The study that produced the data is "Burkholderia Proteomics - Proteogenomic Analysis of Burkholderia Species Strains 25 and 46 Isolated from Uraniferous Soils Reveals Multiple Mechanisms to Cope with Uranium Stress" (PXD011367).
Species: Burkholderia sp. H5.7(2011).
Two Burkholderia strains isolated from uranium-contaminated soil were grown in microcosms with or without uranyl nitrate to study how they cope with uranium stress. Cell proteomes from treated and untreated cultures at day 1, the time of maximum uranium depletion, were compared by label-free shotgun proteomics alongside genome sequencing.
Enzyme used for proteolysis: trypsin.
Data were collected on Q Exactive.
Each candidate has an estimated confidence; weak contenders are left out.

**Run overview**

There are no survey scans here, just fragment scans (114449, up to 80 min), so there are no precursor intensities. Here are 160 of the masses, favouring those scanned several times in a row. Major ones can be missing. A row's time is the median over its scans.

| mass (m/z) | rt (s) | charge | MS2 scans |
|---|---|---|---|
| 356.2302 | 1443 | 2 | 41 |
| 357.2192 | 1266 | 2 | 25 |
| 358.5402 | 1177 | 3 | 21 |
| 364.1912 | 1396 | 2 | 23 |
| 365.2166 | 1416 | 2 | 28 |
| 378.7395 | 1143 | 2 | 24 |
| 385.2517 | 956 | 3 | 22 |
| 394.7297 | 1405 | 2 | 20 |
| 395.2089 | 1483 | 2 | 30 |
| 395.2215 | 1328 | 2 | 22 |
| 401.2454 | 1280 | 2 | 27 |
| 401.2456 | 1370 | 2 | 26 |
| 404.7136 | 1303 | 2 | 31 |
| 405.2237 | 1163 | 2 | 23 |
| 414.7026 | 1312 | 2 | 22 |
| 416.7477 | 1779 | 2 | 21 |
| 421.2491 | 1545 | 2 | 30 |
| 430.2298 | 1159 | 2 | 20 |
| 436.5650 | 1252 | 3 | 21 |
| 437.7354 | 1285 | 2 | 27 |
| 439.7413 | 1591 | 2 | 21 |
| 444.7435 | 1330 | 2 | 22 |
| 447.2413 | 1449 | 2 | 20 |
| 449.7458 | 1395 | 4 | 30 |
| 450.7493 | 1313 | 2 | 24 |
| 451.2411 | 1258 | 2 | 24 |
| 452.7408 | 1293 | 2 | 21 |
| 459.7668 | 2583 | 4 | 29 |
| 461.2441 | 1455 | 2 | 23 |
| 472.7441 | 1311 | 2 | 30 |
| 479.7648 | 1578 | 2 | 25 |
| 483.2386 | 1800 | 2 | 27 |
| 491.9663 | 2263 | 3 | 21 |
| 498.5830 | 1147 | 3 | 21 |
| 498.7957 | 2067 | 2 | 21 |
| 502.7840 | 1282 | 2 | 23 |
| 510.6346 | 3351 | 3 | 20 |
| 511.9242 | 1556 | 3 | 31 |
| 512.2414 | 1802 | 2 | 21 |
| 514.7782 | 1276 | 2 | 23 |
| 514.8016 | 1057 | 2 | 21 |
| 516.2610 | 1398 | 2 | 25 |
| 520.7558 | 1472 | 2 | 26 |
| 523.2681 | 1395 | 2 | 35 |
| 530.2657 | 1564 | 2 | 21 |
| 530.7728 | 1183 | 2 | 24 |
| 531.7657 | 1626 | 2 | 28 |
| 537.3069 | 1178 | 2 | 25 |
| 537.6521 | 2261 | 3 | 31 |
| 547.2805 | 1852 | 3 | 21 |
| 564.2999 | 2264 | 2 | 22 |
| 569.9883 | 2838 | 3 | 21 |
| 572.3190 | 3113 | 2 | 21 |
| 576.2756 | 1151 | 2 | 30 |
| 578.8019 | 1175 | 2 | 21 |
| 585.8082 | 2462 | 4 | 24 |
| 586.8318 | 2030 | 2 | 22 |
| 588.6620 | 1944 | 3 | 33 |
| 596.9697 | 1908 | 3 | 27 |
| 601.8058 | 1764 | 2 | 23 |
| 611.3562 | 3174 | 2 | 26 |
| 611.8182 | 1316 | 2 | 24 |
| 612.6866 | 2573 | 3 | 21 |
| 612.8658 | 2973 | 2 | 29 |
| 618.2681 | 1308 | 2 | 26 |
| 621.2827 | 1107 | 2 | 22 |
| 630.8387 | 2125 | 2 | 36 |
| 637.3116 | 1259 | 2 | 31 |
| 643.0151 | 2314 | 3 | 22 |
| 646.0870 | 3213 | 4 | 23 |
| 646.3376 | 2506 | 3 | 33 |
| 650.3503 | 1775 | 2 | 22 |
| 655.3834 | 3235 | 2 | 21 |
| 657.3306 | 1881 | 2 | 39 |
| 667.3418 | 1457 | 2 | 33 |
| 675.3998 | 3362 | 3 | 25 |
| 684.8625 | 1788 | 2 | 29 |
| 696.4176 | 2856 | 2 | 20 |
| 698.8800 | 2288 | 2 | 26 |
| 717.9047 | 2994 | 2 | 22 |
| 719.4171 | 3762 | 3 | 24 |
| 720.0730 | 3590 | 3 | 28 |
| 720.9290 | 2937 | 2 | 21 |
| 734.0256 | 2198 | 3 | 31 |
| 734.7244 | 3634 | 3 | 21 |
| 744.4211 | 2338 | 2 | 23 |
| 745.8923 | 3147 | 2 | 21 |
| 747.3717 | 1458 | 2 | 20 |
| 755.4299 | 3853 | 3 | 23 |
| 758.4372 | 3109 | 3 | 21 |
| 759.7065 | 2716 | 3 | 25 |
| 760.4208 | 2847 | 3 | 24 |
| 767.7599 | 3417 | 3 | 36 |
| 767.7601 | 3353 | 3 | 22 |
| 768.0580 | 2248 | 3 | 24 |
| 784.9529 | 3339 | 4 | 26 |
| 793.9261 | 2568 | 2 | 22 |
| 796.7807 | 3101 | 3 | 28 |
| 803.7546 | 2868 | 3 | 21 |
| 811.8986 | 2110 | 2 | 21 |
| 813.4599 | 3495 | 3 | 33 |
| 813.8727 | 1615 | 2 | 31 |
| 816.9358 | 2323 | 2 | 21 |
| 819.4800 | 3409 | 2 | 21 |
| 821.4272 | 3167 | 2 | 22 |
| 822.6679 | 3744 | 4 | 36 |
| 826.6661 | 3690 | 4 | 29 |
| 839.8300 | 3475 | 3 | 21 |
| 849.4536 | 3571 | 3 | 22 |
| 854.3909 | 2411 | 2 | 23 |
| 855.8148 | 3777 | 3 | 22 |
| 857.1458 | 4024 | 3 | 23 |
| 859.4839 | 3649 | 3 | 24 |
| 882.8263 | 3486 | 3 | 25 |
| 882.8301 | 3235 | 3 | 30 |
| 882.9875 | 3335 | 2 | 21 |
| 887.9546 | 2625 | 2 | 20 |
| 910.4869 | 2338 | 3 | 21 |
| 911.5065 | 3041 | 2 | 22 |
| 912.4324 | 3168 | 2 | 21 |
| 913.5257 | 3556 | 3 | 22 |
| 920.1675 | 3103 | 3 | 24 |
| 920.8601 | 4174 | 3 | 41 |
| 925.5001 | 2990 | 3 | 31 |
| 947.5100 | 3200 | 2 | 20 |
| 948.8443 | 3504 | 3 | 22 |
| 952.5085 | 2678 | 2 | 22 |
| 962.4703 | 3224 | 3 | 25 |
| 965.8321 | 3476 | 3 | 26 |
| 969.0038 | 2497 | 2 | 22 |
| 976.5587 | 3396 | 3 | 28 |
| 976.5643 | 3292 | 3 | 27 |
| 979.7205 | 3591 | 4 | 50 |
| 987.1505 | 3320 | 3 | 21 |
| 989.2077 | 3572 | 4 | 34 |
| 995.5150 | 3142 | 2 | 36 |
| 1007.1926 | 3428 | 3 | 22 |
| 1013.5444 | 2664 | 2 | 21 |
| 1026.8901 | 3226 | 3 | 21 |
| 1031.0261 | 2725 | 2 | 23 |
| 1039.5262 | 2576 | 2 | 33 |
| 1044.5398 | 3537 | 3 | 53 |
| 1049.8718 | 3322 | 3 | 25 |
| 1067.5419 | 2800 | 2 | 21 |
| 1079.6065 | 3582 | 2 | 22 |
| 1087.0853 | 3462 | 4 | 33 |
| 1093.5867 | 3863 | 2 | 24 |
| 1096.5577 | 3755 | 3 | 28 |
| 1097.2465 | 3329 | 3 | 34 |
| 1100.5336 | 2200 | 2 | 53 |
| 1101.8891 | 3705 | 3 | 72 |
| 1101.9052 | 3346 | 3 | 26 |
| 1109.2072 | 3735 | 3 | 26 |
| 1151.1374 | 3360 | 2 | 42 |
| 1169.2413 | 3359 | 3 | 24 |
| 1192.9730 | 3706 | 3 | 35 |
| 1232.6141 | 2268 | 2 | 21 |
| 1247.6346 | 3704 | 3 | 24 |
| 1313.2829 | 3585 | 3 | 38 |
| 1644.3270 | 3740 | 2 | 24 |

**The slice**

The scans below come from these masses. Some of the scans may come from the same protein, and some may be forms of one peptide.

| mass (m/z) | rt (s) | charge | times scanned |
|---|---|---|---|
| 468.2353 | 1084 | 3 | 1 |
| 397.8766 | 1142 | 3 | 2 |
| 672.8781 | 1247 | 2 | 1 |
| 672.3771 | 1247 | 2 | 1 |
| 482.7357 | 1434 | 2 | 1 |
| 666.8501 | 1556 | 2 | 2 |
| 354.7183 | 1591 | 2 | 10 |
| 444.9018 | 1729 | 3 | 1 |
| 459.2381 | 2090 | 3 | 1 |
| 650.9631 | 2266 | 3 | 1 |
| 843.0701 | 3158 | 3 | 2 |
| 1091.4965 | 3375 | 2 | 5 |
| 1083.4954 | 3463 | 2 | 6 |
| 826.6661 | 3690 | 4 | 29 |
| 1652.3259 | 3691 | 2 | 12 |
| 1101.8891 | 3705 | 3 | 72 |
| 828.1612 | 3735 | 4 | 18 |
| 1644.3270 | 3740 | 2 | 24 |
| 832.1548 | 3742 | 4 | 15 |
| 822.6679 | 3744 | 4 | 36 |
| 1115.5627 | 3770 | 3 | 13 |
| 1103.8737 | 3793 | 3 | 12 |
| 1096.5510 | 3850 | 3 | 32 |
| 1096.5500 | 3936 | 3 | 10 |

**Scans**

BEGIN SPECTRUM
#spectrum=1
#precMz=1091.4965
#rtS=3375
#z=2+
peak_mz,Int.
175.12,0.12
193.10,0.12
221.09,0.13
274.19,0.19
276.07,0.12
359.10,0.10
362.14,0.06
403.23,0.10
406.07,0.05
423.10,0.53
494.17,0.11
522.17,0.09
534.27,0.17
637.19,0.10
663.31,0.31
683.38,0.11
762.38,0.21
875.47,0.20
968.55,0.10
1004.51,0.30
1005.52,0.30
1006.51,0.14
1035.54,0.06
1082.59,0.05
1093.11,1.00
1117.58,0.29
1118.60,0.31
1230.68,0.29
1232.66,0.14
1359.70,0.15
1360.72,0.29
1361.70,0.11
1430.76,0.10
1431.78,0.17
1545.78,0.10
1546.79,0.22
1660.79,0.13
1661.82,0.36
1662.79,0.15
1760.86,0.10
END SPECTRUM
Candidates: {"C(+57.02)DM(+15.99)VDDAELLELVEMEVR": 0.99}
Source protein: a variant or close relative of Elongation factor Tu (tuf, P33167, Burkholderia cepacia)
Labelled peaks: 175.12 y1, 274.19 y2, 276.07 b2, 359.10 b3-CH4SO, 362.14 internal-DM(+15.99)V, 403.23 y3, 423.10 b3, 494.17 a4, 522.17 b4, 534.27 y4, 637.19 b5, 663.31 y5, 762.38 y6, 875.47 y7, 1004.51 y8, 1005.52 y8 M+1, 1117.58 y9, 1118.60 y9 M+1, 1230.68 y10, 1359.70 y11, 1430.76 y12, 1545.78 y13, 1660.79 y14

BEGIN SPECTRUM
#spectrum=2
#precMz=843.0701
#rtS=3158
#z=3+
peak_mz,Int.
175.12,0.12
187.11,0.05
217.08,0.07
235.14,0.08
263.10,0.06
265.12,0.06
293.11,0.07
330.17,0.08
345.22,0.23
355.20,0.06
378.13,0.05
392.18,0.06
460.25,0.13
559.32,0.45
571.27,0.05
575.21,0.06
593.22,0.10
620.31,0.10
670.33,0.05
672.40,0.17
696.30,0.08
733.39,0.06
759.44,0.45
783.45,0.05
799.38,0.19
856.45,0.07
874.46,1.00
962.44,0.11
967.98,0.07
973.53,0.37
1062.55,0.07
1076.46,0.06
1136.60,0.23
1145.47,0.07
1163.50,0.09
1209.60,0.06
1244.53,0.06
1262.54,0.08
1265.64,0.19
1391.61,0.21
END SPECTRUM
Candidates: {"FDDTNPEKESVEYVDSIVDAVR": 0.99}
Source protein: Glutamine--tRNA ligase (glnS, A0A103R4Y7, Burkholderia ubonensis)
Labelled peaks: 175.12 y1, 187.11 internal-SV, 217.08 internal-DT, 263.10 b2, 265.12 internal-EY-CO, 293.11 internal-EY, 345.22 y3, 355.20 internal-PEK, 378.13 b3, 392.18 internal-VEY, 460.25 y4, 559.32 y5, 571.27 internal-PEKES, 575.21 b5-H2O, 593.22 b5, 672.40 y6, 696.30 b12^2, 759.44 y7, 856.45 y8-H2O, 874.46 y8, 967.98 y17^2, 973.53 y9, 1076.46 b9, 1136.60 y10, 1145.47 b10-H2O, 1163.50 b10, 1244.53 b11-H2O, 1262.54 b11, 1265.64 y11, 1391.61 b12

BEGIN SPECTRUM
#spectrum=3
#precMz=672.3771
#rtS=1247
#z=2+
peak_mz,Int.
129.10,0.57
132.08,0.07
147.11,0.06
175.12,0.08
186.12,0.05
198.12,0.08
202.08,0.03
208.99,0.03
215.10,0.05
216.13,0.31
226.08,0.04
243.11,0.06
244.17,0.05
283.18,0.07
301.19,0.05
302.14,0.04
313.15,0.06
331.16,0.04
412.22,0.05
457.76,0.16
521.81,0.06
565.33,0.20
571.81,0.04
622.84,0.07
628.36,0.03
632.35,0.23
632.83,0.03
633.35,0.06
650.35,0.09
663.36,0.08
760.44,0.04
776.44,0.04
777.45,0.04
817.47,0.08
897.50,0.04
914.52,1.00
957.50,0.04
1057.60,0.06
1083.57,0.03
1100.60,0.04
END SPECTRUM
Candidates: {"VDSKPGKPVFNR": 0.99}
Source protein: Glutamine--tRNA ligase (glnS, A0A103R4Y7, Burkholderia ubonensis)
Labelled peaks: 175.12 y1, 186.12 internal-GK, 198.12 internal-SK-H2O, 215.10 b2, 216.13 internal-SK, 283.18 internal-KPG, 302.14 b3, 313.15 internal-DSK-H2O, 331.16 internal-DSK, 412.22 b4-H2O, 457.76 y8^2, 521.81 y9^2, 565.33 y10^2, 622.84 y11^2, 632.35 y5, 817.47 y7, 897.50 y8-NH3, 914.52 y8

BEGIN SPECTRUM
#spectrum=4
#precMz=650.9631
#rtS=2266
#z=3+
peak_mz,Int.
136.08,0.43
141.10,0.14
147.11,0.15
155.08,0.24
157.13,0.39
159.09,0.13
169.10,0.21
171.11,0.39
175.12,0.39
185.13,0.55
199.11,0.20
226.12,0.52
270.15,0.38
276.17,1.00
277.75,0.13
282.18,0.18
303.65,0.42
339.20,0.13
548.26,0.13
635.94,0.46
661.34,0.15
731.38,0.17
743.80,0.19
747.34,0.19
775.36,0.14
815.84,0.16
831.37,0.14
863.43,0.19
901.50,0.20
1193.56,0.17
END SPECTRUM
Candidates: no peptide assigned

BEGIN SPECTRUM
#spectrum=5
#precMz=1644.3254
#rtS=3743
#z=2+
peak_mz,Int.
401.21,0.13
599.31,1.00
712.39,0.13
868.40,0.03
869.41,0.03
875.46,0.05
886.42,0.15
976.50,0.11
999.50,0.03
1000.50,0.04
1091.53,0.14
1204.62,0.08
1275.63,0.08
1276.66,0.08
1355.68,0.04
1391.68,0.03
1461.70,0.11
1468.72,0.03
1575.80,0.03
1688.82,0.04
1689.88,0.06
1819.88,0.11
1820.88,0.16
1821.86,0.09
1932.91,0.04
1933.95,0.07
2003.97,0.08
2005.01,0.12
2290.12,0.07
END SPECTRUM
Candidates: {"LALEGDTGELGEVAIMNLADALDTYIPTPER": 0.99}
Source protein: a variant or close relative of Elongation factor Tu (tuf, P33167, Burkholderia cepacia)
Labelled peaks: 401.21 y3, 599.31 b6, 712.39 y6, 868.40 b9-H2O, 869.41 b9-H2O M+1, 875.46 y7, 886.42 b9, 976.50 y8, 999.50 b10, 1000.50 b10 M+1, 1091.53 y9, 1204.62 y10, 1275.63 y11, 1355.68 b14, 1461.70 y13, 1468.72 b15, 1688.82 y15, 1819.88 y16, 1820.88 y16 M+1, 2003.97 y18

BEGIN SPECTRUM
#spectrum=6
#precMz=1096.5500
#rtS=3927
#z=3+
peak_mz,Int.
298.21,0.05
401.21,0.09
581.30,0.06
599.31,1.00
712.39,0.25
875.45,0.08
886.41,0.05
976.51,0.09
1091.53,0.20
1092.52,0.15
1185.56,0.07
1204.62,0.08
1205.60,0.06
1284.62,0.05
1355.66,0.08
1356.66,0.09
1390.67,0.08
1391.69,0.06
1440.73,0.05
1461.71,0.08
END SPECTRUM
The same neutral mass as scan 5, in a different charge state, but 3 min later. The peaks in common include scan 5's b14, y3, y6, y7, y8, y9, y10 and y13.
Candidates: {"LALEGDTGELGEVAIMNLADALDTYIPTPER": 0.90}
Source protein: a variant or close relative of Elongation factor Tu (tuf, P33167, Burkholderia cepacia)
Labelled peaks: 298.21 b3, 401.21 y3, 581.30 b6-H2O, 599.31 b6, 712.39 y6, 875.45 y7, 886.41 b9, 976.51 y8, 1091.53 y9, 1185.56 b12, 1204.62 y10, 1284.62 b13, 1355.66 b14, 1356.66 b14 M+1, 1390.67 y12, 1461.71 y13

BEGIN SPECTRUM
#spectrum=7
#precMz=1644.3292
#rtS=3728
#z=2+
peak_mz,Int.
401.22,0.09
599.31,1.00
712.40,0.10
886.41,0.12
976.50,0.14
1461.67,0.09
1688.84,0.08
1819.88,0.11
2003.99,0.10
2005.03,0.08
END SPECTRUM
Same precursor as scan 5 and at about the same time. The peaks in common include that scan's b9, y3, y6, y8, y15, y16 and y18.
Candidates: {"LALEGDTGELGEVAIMNLADALDTYIPTPER": 0.90}
Source protein: a variant or close relative of Elongation factor Tu (tuf, P33167, Burkholderia cepacia)
Labelled peaks: 401.22 y3, 599.31 y5, 712.40 y6, 886.41 b9, 976.50 y8, 1688.84 y15, 1819.88 y16, 2003.99 y18

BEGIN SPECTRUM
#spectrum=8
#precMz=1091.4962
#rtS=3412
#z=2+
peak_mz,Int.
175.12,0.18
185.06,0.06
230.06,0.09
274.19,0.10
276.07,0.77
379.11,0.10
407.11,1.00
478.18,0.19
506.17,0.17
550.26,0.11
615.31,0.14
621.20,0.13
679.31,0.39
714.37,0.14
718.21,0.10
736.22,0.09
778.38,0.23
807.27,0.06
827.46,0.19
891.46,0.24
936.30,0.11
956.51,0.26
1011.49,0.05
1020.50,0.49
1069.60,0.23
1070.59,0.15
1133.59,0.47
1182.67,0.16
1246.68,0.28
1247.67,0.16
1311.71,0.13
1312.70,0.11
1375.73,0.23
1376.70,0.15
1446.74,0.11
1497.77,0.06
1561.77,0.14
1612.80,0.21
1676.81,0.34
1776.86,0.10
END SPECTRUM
Same precursor as scan 1. A modification may sit on another residue here, which would move the fragments between the two sites. Shared peaks include scan 1's b2, y1 and y2.
Candidates: {"C(+57.02)DMVDDAELLELVEM(+15.99)EVR": 0.99}
Source protein: a variant or close relative of Elongation factor Tu (tuf, P33167, Burkholderia cepacia)
Labelled peaks: 175.12 y1, 274.19 y2, 276.07 b2, 379.11 a3, 407.11 b3, 478.18 a4, 506.17 b4, 550.26 y4, 615.31 y5-CH4SO, 621.20 b5, 679.31 y5, 718.21 b6-H2O, 736.22 b6, 778.38 y6, 807.27 b7, 827.46 y7-CH4SO, 891.46 y7, 936.30 b8, 956.51 y8-CH4SO, 1011.49 y17^2, 1020.50 y8, 1133.59 y9, 1182.67 y10-CH4SO, 1246.68 y10, 1311.71 y11-CH4SO, 1375.73 y11, 1446.74 y12, 1561.77 y13, 1612.80 y14-CH4SO, 1676.81 y14

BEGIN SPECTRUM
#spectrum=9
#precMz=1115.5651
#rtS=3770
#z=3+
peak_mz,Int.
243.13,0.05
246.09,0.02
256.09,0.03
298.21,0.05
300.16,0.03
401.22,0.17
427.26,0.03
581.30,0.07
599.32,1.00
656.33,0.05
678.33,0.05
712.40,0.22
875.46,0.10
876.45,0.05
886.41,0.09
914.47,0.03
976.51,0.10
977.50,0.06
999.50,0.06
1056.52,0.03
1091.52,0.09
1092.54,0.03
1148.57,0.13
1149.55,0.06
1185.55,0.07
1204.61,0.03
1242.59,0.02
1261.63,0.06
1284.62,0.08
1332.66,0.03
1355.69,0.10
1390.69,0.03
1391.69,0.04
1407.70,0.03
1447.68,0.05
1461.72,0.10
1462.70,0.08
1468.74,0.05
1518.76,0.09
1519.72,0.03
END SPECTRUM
Relative to scan 7, this peptide measures about 57.03 Da heavier. Shared peaks include scan 7's b9, y3, y5, y6 and y8.
Candidates: {"LALEGDTGELGEVAIMNLADALD(+57.02)TYIPTPER": 0.65, "none of these": 0.35}
Source protein: a variant or close relative of Elongation factor Tu (tuf, P33167, Burkholderia cepacia), if the peptide is right
Labelled peaks: 243.13 internal-LE, 246.09 internal-MN, 298.21 b3, 300.16 y5^2, 401.22 y3, 427.26 b4, 581.30 b6-H2O, 599.32 y5, 712.40 y6, 875.46 y7, 886.41 b9, 976.51 y8, 999.50 b10, 1056.52 b11, 1148.57 y9, 1185.55 b12, 1261.63 y10, 1284.62 b13, 1332.66 y11, 1355.69 b14, 1447.68 y12, 1468.74 b15, 1518.76 y13

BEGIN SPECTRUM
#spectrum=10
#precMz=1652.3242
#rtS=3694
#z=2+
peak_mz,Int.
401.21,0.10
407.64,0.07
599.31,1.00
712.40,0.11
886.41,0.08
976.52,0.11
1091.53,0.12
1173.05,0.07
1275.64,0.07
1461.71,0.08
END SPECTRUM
Against scan 7, the neutral mass is about 15.99 Da heavier. Recurring here: that scan's b9, y3, y6 and y8.
Candidates: {"LALEGDTGELGEVAIM(+15.99)NLADALDTYIPTPER": 0.90}
Source protein: a variant or close relative of Elongation factor Tu (tuf, P33167, Burkholderia cepacia)
Labelled peaks: 401.21 y3, 599.31 b6, 712.40 y6, 886.41 b9, 976.52 y8, 1091.53 y9, 1275.64 y11, 1461.71 y13

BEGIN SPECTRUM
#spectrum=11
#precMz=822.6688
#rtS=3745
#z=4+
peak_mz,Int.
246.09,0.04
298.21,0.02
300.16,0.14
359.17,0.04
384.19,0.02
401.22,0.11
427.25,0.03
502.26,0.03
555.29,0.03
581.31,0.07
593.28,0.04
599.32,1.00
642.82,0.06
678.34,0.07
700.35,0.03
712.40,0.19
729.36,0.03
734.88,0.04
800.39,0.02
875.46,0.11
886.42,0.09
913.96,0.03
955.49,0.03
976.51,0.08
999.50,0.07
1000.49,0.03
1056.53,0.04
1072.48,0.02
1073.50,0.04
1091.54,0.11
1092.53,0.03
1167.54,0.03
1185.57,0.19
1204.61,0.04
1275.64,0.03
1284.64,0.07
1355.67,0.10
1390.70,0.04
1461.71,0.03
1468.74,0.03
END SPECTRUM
Same neutral mass as scan 7, at another charge and at about the same time. Shared peaks include scan 7's b9, y3, y5, y6 and y8.
Candidates: {"LALEGDTGELGEVAIMNLADALDTYIPTPER": 0.99}
Source protein: a variant or close relative of Elongation factor Tu (tuf, P33167, Burkholderia cepacia)
Labelled peaks: 246.09 internal-MN, 298.21 b3, 300.16 y5^2, 359.17 internal-IMN, 384.19 y3-NH3, 401.22 y3, 427.25 b4, 502.26 y4, 581.31 y5-H2O, 599.32 y5, 700.35 b7, 712.40 y6, 875.46 y7, 886.42 b9, 976.51 y8, 999.50 b10, 1056.53 b11, 1091.54 y9, 1185.57 b12, 1204.61 y10, 1275.64 y11, 1284.64 b13, 1355.67 b14, 1390.70 y12, 1461.71 y13, 1468.74 b15

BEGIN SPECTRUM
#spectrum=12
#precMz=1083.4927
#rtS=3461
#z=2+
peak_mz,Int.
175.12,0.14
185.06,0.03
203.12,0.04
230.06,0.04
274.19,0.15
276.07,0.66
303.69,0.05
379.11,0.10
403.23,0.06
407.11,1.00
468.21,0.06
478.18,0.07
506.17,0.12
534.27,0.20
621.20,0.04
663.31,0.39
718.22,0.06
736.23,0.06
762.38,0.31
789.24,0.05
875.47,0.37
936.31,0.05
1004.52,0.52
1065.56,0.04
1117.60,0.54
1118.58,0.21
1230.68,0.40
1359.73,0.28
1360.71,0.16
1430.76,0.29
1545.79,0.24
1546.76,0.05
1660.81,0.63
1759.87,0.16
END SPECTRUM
Relative to scan 8, the neutral mass is about 16.01 Da lighter. Recurring here: that scan's b2, b3, b4, b5, b6, b8, y1 and y2. Moved by the same mass: that scan's y4 to 534.27, y5 to 663.31, y6 to 762.38, y7 to 875.47, y8 to 1004.52.
Candidates: {"C(+57.02)DMVDDAELLELVEMEVR": 0.99}
Source protein: a variant or close relative of Elongation factor Tu (tuf, P33167, Burkholderia cepacia)
Labelled peaks: 175.12 y1, 274.19 y2, 276.07 b2, 379.11 a3, 403.23 y3, 407.11 b3, 478.18 a4, 506.17 b4, 534.27 y4, 621.20 b5, 663.31 y5, 718.22 b6-H2O, 736.23 b6, 762.38 y6, 789.24 b7-H2O, 875.47 y7, 936.31 b8, 1004.52 y8, 1117.60 y9, 1230.68 y10, 1359.73 y11, 1430.76 y12, 1545.79 y13, 1660.81 y14, 1759.87 y15

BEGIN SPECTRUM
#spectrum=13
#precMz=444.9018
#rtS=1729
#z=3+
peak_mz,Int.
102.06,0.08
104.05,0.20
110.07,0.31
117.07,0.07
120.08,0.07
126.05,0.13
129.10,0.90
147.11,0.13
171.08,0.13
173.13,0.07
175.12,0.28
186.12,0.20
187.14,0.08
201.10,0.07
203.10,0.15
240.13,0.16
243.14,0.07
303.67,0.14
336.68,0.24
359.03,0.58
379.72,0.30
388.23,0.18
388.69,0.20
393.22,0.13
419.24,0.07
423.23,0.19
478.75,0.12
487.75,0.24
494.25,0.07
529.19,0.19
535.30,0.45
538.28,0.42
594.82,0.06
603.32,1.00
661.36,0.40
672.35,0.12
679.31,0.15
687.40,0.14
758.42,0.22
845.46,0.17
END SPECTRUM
Candidates: {"GSLTEGGKPSPFR": 0.99}
Source protein: Glutamine--tRNA ligase (glnS, A0A103R4Y7, Burkholderia ubonensis)
Labelled peaks: 102.06 immonium E, 117.07 a2, 120.08 immonium F, 175.12 y1, 240.13 b3-H2O, 243.14 internal-GGK, 419.24 y3, 423.23 y8^2, 478.75 y9-H2O^2, 487.75 y9^2, 538.28 y10^2, 594.82 y11^2, 603.32 y5, 845.46 y8

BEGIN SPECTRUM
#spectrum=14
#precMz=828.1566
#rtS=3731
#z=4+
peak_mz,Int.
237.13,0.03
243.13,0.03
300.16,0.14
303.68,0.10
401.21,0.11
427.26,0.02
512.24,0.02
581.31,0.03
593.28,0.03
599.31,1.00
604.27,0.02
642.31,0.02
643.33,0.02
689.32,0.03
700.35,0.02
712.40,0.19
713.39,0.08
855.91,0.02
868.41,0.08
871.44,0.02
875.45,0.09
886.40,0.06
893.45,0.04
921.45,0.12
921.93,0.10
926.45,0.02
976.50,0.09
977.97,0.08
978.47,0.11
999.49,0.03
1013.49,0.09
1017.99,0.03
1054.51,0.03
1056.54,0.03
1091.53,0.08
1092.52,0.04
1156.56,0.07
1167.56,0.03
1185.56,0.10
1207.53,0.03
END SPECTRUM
Against scan 11, this peptide measures about 21.95 Da heavier. Shared peaks include scan 11's b11, b12, y3, y5^2, y6, y7, y8 and y9.
Candidates: {"LALEGDTGELGEVAIMNLADALDTYIPTPER with a sodium ion in place of a proton (+21.982 Da) (unlocalised)": 0.90}
Source protein: a variant or close relative of Elongation factor Tu (tuf, P33167, Burkholderia cepacia)
Labelled peaks: 243.13 internal-LE, 300.16 y5^2, 401.21 y3, 427.26 b4, 581.31 y5-H2O, 599.31 b6, 700.35 b7, 712.40 y6, 855.91 y15^2, 868.41 b9-H2O, 875.45 y7, 886.40 b9, 921.45 y16^2, 976.50 y8, 977.97 y17^2, 978.47 y17^2 M+1, 999.49 b10, 1013.49 y18^2, 1054.51 y19-NH3^2, 1056.54 b11, 1091.53 y9, 1167.56 b12-H2O, 1185.56 b12

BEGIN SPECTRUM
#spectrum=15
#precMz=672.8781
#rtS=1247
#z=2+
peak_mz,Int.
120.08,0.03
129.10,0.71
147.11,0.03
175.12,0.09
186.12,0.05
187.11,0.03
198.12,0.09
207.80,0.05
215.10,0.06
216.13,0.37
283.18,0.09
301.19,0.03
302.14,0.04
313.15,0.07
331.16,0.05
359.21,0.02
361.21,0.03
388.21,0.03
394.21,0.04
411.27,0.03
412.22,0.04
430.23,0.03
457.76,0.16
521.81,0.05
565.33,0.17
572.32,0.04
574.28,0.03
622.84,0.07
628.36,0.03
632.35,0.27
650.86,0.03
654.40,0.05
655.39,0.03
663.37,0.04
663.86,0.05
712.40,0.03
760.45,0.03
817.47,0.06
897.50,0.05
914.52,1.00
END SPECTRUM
Candidates: {"VDSKPGKPVFNR picked at isotope +1": 0.99}
Source protein: Glutamine--tRNA ligase (glnS, A0A103R4Y7, Burkholderia ubonensis)
Labelled peaks: 120.08 immonium F, 175.12 y1, 186.12 internal-GK, 187.11 a2, 198.12 internal-SK-H2O, 215.10 b2, 216.13 internal-SK, 283.18 internal-KPG, 302.14 b3, 313.15 internal-DSK-H2O, 331.16 internal-DSK, 412.22 b4-H2O, 430.23 b4, 457.76 y8^2, 521.81 y9^2, 565.33 y10^2, 622.84 y11^2, 632.35 y5, 663.37 p-H2O^2, 663.86 p-NH3^2, 712.40 b7, 760.45 y6, 817.47 y7, 897.50 y8-NH3, 914.52 y8

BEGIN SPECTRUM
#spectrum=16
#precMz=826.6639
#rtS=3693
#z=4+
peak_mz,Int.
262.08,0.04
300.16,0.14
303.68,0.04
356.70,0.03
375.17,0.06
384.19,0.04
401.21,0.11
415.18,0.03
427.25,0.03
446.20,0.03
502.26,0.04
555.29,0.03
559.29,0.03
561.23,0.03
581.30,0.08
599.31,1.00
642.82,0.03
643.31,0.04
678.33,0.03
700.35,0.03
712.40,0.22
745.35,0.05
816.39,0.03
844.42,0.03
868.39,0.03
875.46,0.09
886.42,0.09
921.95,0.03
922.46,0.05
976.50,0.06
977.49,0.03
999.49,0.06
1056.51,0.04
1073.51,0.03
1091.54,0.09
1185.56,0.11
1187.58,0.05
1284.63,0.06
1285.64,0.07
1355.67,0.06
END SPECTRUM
Same neutral mass as scan 10, at another charge and at about the same time. Recurring here: scan 10's b6, b9, y3, y6, y8 and y9.
Candidates: {"LALEGDTGELGEVAIM(+15.99)NLADALDTYIPTPER": 0.99}
Source protein: a variant or close relative of Elongation factor Tu (tuf, P33167, Burkholderia cepacia)
Labelled peaks: 262.08 internal-M(+15.99)N, 300.16 y5^2, 356.70 y6^2, 375.17 internal-IM(+15.99)N, 384.19 y3-NH3, 401.21 y3, 415.18 internal-LEGD, 427.25 b4, 446.20 internal-AIM(+15.99)N, 502.26 y4, 581.30 b6-H2O, 599.31 b6, 700.35 b7, 712.40 y6, 868.39 b9-H2O, 875.46 y7, 886.42 b9, 976.50 y8, 999.49 b10, 1056.51 b11, 1073.51 y9-H2O, 1091.54 y9, 1185.56 b12, 1187.58 y10-NH3, 1284.63 b13, 1285.64 b13 M+1, 1355.67 b14

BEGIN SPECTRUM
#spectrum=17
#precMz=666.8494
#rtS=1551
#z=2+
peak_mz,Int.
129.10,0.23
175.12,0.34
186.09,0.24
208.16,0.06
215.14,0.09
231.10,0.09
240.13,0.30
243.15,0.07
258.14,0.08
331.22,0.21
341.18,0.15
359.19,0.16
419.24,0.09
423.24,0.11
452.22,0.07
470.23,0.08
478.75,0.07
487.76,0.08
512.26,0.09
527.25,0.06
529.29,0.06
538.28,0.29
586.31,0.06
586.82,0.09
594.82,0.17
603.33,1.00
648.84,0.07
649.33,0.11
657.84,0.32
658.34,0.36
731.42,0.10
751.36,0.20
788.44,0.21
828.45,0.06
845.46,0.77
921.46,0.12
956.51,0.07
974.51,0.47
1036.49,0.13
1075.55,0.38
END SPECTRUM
The same neutral mass as scan 13, in a different charge state, but 3 min earlier. Recurring here: scan 13's y1, y3, y5, y8, y8^2, y9^2, y10^2 and y11^2.
Candidates: {"GSLTEGGKPSPFR": 0.99}
Source protein: Glutamine--tRNA ligase (glnS, A0A103R4Y7, Burkholderia ubonensis)
Labelled peaks: 175.12 y1, 215.14 internal-LT, 231.10 internal-TE, 240.13 b3-H2O, 243.15 internal-GGK, 258.14 b3, 341.18 b4-H2O, 359.19 b4, 419.24 y3, 423.24 y8^2, 470.23 b5-H2O, 478.75 y9-H2O^2, 487.76 y9^2, 527.25 b6-H2O, 538.28 y10^2, 586.31 y11-NH3^2, 594.82 y11^2, 603.33 y5, 657.84 p-H2O^2, 658.34 p-NH3^2, 731.42 y6, 788.44 y7, 845.46 y8, 974.51 y9, 1075.55 y10

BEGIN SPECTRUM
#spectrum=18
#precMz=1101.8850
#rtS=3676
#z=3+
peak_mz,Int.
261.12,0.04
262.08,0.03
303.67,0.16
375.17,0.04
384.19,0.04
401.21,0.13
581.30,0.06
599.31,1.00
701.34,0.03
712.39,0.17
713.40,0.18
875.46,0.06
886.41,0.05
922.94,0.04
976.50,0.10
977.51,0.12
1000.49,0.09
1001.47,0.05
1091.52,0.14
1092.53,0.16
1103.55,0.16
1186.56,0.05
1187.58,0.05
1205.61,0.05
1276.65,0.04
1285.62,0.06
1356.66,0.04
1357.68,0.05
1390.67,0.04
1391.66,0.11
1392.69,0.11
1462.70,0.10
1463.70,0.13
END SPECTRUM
Same neutral mass as scan 10, at another charge and at about the same time. Recurring here: scan 10's b9, y3, y6, y8 and y9.
Candidates: {"LALEGDTGELGEVAIM(+15.99)NLADALDTYIPTPER": 0.90}
Source protein: a variant or close relative of Elongation factor Tu (tuf, P33167, Burkholderia cepacia)
Labelled peaks: 261.12 internal-IM(+15.99), 262.08 internal-M(+15.99)N, 384.19 y3-NH3, 401.21 y3, 581.30 b6-H2O, 599.31 y5, 712.39 y6, 875.46 y7, 886.41 b9, 976.50 y8, 977.51 y8 M+1, 1091.52 y9, 1092.53 y9 M+1, 1187.58 y10-NH3, 1390.67 y12

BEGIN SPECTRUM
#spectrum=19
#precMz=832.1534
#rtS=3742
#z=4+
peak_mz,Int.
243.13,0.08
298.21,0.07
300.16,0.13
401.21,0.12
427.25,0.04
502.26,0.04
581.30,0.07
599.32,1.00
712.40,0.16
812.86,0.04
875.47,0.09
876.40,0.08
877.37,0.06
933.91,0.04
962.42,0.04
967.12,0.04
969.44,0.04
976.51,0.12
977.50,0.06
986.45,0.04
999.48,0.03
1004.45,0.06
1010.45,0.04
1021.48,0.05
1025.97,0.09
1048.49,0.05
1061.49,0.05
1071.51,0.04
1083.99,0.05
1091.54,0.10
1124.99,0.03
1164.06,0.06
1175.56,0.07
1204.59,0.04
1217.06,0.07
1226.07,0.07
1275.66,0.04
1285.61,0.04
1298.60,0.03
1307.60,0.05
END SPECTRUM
Candidates: {"LALEGDTGELGEVAIMNLADALDTYIPTPER with a calcium ion in place of two protons (+37.947 Da) (unlocalised)": 0.40, "none of these": 0.60}
Source protein: a variant or close relative of Elongation factor Tu (tuf, P33167, Burkholderia cepacia), if the peptide is right
Labelled peaks: 243.13 internal-LE, 298.21 b3, 300.16 y5^2, 401.21 y3, 427.25 b4, 502.26 y4, 581.30 y5-H2O, 599.32 b6, 712.40 y6, 875.47 y7, 976.51 y8, 1021.48 y18^2, 1091.54 y9, 1164.06 y21^2, 1275.66 y11

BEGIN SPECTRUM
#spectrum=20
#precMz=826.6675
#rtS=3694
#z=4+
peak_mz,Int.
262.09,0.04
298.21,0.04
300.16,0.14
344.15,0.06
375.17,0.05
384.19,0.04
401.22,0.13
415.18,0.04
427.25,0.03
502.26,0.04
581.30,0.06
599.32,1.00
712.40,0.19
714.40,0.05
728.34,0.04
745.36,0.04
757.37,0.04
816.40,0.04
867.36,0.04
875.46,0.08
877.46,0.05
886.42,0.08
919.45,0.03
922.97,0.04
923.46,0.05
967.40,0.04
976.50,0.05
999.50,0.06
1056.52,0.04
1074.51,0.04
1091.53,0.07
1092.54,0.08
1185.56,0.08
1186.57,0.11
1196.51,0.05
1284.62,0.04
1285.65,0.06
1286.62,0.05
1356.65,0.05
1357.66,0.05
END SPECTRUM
The same neutral mass as scan 10, in a different charge state and at about the same time. The peaks in common include that scan's b6, b9, y3, y6, y8 and y9.
Candidates: {"LALEGDTGELGEVAIM(+15.99)NLADALDTYIPTPER": 0.99}
Source protein: a variant or close relative of Elongation factor Tu (tuf, P33167, Burkholderia cepacia)
Labelled peaks: 262.09 internal-M(+15.99)N, 298.21 b3, 300.16 y5^2, 375.17 internal-IM(+15.99)N, 384.19 y3-NH3, 401.22 y3, 415.18 internal-LEGD, 427.25 b4, 502.26 y4, 581.30 b6-H2O, 599.32 b6, 712.40 y6, 757.37 b8, 875.46 y7, 886.42 b9, 976.50 y8, 999.50 b10, 1056.52 b11, 1074.51 y9-NH3, 1091.53 y9, 1092.54 y9 M+1, 1185.56 b12, 1186.57 b12 M+1, 1284.62 b13

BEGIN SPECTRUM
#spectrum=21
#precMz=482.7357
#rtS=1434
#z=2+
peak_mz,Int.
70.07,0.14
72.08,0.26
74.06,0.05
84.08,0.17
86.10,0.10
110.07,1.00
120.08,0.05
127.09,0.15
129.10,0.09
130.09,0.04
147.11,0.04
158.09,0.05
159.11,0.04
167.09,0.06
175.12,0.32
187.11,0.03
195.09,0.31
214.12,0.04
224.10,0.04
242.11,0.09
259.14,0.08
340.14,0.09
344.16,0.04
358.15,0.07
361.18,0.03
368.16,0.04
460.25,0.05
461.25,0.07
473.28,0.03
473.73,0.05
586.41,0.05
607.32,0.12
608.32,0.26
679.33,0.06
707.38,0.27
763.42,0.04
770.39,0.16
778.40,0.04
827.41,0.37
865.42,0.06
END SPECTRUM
Candidates: {"HGYFVADR": 0.99}
Source protein: Glutamine--tRNA ligase (glnS, A0A103R4Y7, Burkholderia ubonensis)
Labelled peaks: 72.08 immonium V, 110.07 immonium H, 120.08 immonium F, 158.09 y1-NH3, 167.09 a2, 175.12 y1, 195.09 b2, 340.14 b3-H2O, 344.16 y3-NH3, 358.15 b3, 361.18 y3, 368.16 internal-GYF, 460.25 y4, 473.73 p-H2O^2, 607.32 y5, 770.39 y6, 827.41 y7

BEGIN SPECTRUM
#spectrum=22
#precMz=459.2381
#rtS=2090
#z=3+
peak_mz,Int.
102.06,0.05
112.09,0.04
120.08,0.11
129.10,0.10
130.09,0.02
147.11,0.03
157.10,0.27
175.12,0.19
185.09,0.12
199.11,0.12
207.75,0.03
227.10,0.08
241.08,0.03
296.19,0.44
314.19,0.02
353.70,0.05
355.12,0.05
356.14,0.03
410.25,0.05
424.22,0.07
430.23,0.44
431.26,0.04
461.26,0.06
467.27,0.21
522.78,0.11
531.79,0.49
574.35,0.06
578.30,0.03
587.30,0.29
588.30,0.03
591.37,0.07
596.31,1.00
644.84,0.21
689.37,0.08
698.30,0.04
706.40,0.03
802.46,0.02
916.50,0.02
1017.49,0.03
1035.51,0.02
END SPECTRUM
Candidates: {"SPEENLDLFRR": 0.99}
Source protein: a variant or close relative of Glutamine--tRNA ligase (glnS, A0A103R4Y7, Burkholderia ubonensis)
Labelled peaks: 102.06 immonium E, 112.09 immonium R-NH3, 120.08 immonium F, 157.10 a2, 175.12 y1, 185.09 b2, 199.11 internal-PE-CO, 227.10 internal-PE, 296.19 y4^2, 314.19 y2-NH3, 353.70 y5^2, 356.14 internal-PEE, 410.25 y6^2, 430.23 y10^3, 461.26 y3-NH3, 467.27 y7^2, 522.78 y8-H2O^2, 531.79 y8^2, 574.35 y4-NH3, 587.30 y9-H2O^2, 591.37 y4, 596.31 y9^2, 644.84 y10^2, 689.37 y5-NH3, 698.30 internal-PEENLD, 706.40 y5, 802.46 y6-NH3, 916.50 y7-NH3

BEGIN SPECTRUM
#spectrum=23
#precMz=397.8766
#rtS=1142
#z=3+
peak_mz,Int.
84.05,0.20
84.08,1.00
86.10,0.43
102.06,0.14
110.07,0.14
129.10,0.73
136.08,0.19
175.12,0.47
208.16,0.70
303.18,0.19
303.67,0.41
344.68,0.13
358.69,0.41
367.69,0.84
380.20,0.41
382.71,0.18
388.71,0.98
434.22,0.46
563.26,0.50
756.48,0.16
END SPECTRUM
Candidates: none found

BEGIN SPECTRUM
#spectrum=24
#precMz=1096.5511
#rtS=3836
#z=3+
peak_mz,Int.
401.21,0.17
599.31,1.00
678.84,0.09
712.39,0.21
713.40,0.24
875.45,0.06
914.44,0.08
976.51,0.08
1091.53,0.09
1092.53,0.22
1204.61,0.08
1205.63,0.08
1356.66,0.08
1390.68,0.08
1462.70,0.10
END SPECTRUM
The same precursor as scan 6, but 2 min earlier. The peaks in common include that scan's y3, y6, y7, y8, y9, y10 and y12.
Candidates: {"LALEGDTGELGEVAIMNLADALDTYIPTPER": 0.90}
Source protein: a variant or close relative of Elongation factor Tu (tuf, P33167, Burkholderia cepacia)
Labelled peaks: 401.21 y3, 599.31 y5, 712.39 y6, 875.45 y7, 976.51 y8, 1091.53 y9, 1204.61 y10, 1390.68 y12

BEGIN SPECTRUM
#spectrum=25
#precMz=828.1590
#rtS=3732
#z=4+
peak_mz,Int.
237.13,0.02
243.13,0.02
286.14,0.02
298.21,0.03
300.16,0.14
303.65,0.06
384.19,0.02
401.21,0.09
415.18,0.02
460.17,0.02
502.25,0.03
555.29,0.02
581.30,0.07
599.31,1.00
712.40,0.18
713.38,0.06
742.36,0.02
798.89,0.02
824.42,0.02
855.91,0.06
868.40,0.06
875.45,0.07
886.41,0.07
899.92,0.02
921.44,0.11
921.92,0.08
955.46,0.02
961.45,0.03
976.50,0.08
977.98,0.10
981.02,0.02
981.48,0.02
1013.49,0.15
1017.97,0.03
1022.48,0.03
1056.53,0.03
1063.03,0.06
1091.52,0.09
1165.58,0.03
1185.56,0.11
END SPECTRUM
The same precursor as scan 14 and at about the same time. Shared peaks include scan 14's y6, y7, y8, y9, y15^2, y16^2, y17^2 and y18^2.
Candidates: {"LALEGDTGELGEVAIMNLADALDTYIPTPER plus a sodium ion in place of a proton (+21.982 Da), site not determined": 0.90}
Source protein: a variant or close relative of Elongation factor Tu (tuf, P33167, Burkholderia cepacia)
Labelled peaks: 243.13 internal-LE, 286.14 internal-GEV, 298.21 b3, 300.16 y5^2, 384.19 y3-NH3, 401.21 y3, 415.18 internal-LEGD, 502.25 y4, 581.30 b6-H2O, 599.31 b6, 712.40 y6, 742.36 y13^2, 798.89 y14^2, 855.91 y15^2, 868.40 b9-H2O, 875.45 y7, 886.41 b9, 921.44 y16^2, 976.50 y8, 977.98 y17^2, 981.48 b10-H2O, 1013.49 y18^2, 1056.53 b11, 1063.03 y19^2, 1091.52 y9, 1185.56 b12

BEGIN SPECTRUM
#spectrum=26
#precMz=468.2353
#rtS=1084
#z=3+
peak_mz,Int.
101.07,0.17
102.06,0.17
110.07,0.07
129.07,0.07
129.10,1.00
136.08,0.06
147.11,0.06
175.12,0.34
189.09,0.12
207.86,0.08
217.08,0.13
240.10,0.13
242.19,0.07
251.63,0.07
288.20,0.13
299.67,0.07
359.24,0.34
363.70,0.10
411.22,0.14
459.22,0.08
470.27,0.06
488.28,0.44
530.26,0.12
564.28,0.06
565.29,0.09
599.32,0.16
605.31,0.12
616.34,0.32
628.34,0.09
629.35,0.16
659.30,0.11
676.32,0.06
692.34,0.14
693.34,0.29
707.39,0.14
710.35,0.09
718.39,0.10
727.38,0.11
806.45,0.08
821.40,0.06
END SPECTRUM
Candidates: {"ASAASAEAAGDNVLR": 0.90}
Source protein: Spermidine/putrescine ABC transporter substrate-binding protein (WJ35_25070, A0A1B4LMA5, Burkholderia ubonensis)
Labelled peaks: 102.06 immonium E, 175.12 y1, 288.20 y2, 299.67 y5-H2O^2, 363.70 y7-H2O^2, 459.22 b6, 599.32 y5-NH3, 616.34 y5, 659.30 b8, 727.38 y7-NH3

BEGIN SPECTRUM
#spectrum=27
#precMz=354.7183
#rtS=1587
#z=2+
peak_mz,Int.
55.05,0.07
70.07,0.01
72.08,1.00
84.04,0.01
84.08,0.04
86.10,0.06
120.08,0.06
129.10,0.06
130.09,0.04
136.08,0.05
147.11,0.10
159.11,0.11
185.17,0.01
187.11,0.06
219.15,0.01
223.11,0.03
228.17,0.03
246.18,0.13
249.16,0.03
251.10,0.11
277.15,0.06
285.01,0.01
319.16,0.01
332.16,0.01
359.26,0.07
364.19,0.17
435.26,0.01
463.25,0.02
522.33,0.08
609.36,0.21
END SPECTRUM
Candidates: not identified

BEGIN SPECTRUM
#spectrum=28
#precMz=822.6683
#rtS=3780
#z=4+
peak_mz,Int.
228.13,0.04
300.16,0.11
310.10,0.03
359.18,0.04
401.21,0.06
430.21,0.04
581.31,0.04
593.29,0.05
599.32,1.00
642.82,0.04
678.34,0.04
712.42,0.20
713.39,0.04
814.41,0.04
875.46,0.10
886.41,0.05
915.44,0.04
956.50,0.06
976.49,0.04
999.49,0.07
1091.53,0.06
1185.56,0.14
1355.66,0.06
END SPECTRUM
Same neutral mass as scan 7, at another charge. Recurring here: that scan's b9, y3 and y5.
Candidates: {"LALEGDTGELGEVAIMNLADALDTYIPTPER": 0.90}
Source protein: a variant or close relative of Elongation factor Tu (tuf, P33167, Burkholderia cepacia)
Labelled peaks: 228.13 internal-NL, 300.16 y5^2, 401.21 y3, 430.21 internal-AIMN, 581.31 y5-H2O, 599.32 y5, 875.46 y7, 886.41 b9, 999.49 b10, 1091.53 y9, 1185.56 b12, 1355.66 b14

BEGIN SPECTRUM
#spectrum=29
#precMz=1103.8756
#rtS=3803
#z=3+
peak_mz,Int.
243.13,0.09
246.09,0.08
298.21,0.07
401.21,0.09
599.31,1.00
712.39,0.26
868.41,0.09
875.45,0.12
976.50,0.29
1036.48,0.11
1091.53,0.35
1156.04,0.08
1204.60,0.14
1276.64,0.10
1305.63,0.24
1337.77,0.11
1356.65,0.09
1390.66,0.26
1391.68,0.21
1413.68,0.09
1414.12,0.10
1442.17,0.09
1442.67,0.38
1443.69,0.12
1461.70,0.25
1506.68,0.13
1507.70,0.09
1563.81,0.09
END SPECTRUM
Candidates: {"LALEGDTGELGEVAIMNLADALDTYIPTPER + a sodium ion in place of a proton (+21.982 Da) (site open)": 0.40, "none of these": 0.60}
Source protein: a variant or close relative of Elongation factor Tu (tuf, P33167, Burkholderia cepacia), if the peptide is right
Labelled peaks: 243.13 internal-LE, 246.09 internal-MN, 298.21 b3, 401.21 y3, 599.31 b6, 712.39 y6, 875.45 y7, 976.50 y8, 1091.53 y9, 1204.60 y10, 1305.63 y24^2, 1390.66 y12, 1413.68 y26^2, 1442.17 y27^2, 1443.69 y13-H2O, 1461.70 y13, 1506.68 y28^2

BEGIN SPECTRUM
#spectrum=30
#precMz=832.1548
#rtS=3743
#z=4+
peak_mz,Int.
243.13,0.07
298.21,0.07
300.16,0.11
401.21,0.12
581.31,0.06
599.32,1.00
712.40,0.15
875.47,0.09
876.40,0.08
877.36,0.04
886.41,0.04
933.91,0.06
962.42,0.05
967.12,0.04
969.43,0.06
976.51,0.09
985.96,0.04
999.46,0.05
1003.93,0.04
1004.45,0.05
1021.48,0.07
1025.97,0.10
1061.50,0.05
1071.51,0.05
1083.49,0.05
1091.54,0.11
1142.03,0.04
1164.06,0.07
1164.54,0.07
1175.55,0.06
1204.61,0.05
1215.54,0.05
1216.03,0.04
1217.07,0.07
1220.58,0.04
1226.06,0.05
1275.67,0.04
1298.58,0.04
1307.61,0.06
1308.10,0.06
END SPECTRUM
Candidates: {"LALEGDTGELGEVAIMNLADALDTYIPTPER + a potassium ion in place of a proton (+37.956 Da) (site open)": 0.40, "none of these": 0.60}
Source protein: a variant or close relative of Elongation factor Tu (tuf, P33167, Burkholderia cepacia), if the peptide is right
Labelled peaks: 243.13 internal-LE, 298.21 b3, 300.16 y5^2, 401.21 y3, 581.31 y5-H2O, 599.32 y5, 712.40 y6, 875.47 y7, 886.41 b9, 976.51 y8, 985.96 y17^2, 1021.48 y18^2, 1091.54 y9, 1164.06 y21^2, 1204.61 y10, 1220.58 y22^2, 1275.67 y11

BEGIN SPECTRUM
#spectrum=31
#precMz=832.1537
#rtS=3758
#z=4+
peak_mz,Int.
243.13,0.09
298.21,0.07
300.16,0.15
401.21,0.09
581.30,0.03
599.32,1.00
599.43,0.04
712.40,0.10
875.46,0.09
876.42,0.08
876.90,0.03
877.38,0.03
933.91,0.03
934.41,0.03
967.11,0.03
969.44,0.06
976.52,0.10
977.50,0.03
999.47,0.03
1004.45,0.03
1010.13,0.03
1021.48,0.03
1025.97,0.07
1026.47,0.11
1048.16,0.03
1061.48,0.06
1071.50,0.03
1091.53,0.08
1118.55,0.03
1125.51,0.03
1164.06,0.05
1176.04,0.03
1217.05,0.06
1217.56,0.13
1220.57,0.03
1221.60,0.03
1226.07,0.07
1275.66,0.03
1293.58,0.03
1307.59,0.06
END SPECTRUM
Candidates: {"LALEGDTGELGEVAIMNLADALDTYIPTPER plus a calcium ion in place of two protons (+37.947 Da), site not determined": 0.40, "none of these": 0.60}
Source protein: a variant or close relative of Elongation factor Tu (tuf, P33167, Burkholderia cepacia), if the peptide is right
Labelled peaks: 243.13 internal-LE, 298.21 b3, 300.16 y5^2, 401.21 y3, 581.30 b6-H2O, 599.32 y5, 712.40 y6, 875.46 y7, 976.52 y8, 1021.48 y18^2, 1091.53 y9, 1164.06 y21^2, 1275.66 y11

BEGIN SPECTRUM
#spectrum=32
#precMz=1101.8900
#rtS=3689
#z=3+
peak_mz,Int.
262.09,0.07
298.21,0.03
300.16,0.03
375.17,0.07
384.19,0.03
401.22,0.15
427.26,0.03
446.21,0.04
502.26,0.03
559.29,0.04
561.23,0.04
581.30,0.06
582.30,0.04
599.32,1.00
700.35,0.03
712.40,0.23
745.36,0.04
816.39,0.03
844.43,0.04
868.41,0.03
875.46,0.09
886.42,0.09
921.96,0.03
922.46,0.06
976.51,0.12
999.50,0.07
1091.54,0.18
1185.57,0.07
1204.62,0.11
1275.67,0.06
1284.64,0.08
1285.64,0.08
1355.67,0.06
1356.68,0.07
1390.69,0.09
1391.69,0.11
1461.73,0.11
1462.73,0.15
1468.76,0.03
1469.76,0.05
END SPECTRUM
The same neutral mass as scan 20, in a different charge state and at about the same time. Shared peaks include scan 20's b12, b13, y3, y4, y6, y7, y8 and y9.
Candidates: {"LALEGDTGELGEVAIM(+15.99)NLADALDTYIPTPER": 0.99}
Source protein: a variant or close relative of Elongation factor Tu (tuf, P33167, Burkholderia cepacia)
Labelled peaks: 262.09 internal-M(+15.99)N, 298.21 b3, 300.16 internal-LEG, 375.17 internal-IM(+15.99)N, 384.19 y3-NH3, 401.22 y3, 427.26 b4, 446.21 internal-AIM(+15.99)N, 502.26 y4, 700.35 b7, 712.40 y6, 868.41 b9-H2O, 875.46 y7, 886.42 b9, 976.51 y8, 999.50 b10, 1091.54 y9, 1185.57 b12, 1204.62 y10, 1275.67 y11, 1284.64 b13, 1285.64 b13 M+1, 1355.67 b14, 1356.68 b14 M+1, 1390.69 y12, 1391.69 y12 M+1, 1461.73 y13, 1462.73 y13 M+1, 1468.76 b15, 1469.76 b15 M+1

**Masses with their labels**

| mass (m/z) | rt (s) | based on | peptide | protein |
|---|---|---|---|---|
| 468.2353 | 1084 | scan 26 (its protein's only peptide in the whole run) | ASAASAEAAGDNVLR | Spermidine/putrescine ABC transporter substrate-binding protein (A0A1B4LMA5) (rests on one peptide) |
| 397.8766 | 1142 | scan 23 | unassigned | - |
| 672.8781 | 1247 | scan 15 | VDSKPGKPVFNR picked at isotope +1 | glnS |
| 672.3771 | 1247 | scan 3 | VDSKPGKPVFNR | glnS |
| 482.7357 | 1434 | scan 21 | HGYFVADR | glnS |
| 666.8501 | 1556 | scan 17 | GSLTEGGKPSPFR | glnS |
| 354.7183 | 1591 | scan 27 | unassigned | - |
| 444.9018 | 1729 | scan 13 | GSLTEGGKPSPFR | glnS |
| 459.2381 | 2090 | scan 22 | SPEENLDLFRR | a variant or close relative of glnS |
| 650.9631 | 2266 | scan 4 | unassigned | - |
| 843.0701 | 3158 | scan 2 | FDDTNPEKESVEYVDSIVDAVR | glnS |
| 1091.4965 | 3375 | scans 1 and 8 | C(+57.02)DM(+15.99)VDDAELLELVEMEVR | a variant or close relative of tuf |
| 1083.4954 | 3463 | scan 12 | C(+57.02)DMVDDAELLELVEMEVR | a variant or close relative of tuf |
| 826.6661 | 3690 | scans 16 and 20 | LALEGDTGELGEVAIM(+15.99)NLADALDTYIPTPER | a variant or close relative of tuf |
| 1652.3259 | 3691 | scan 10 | LALEGDTGELGEVAIM(+15.99)NLADALDTYIPTPER | a variant or close relative of tuf |
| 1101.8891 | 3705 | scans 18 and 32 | LALEGDTGELGEVAIM(+15.99)NLADALDTYIPTPER | a variant or close relative of tuf |
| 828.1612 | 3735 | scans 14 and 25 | LALEGDTGELGEVAIMNLADALDTYIPTPER plus a sodium ion in place of a proton (+21.982 Da), site not determined | a variant or close relative of tuf |
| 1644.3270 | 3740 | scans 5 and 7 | LALEGDTGELGEVAIMNLADALDTYIPTPER | a variant or close relative of tuf |
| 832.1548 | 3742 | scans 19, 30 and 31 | LALEGDTGELGEVAIMNLADALDTYIPTPER plus a potassium ion in place of a proton (+37.956 Da), site not determined (only a guess) | a variant or close relative of tuf, if the peptide is right |
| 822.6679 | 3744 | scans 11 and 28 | LALEGDTGELGEVAIMNLADALDTYIPTPER | a variant or close relative of tuf |
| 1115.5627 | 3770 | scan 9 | LALEGDTGELGEVAIMNLADALD(+57.02)TYIPTPER (uncertain) | a variant or close relative of tuf, if the peptide is right |
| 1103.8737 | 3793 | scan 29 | LALEGDTGELGEVAIMNLADALDTYIPTPER and a sodium ion in place of a proton (+21.982 Da), position not fixed by the fragments (only a guess) | a variant or close relative of tuf, if the peptide is right |
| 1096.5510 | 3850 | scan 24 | LALEGDTGELGEVAIMNLADALDTYIPTPER | a variant or close relative of tuf |
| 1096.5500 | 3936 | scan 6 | LALEGDTGELGEVAIMNLADALDTYIPTPER | a variant or close relative of tuf |

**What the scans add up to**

- Scans 1, 5, 6, 7, 8, 10, 11, 12, 14, 16, 18, 20, 24, 25, 28 and 32: 2 peptides of Elongation factor Tu (tuf, P33167, Burkholderia cepacia) or of its close relatives. Scans 9, 19, 29, 30 and 31 may belong here too.
- Scans 2, 3, 13, 15, 17, 21 and 22: 5 peptides of Glutamine--tRNA ligase (glnS, A0A103R4Y7, Burkholderia ubonensis) or of its close relatives.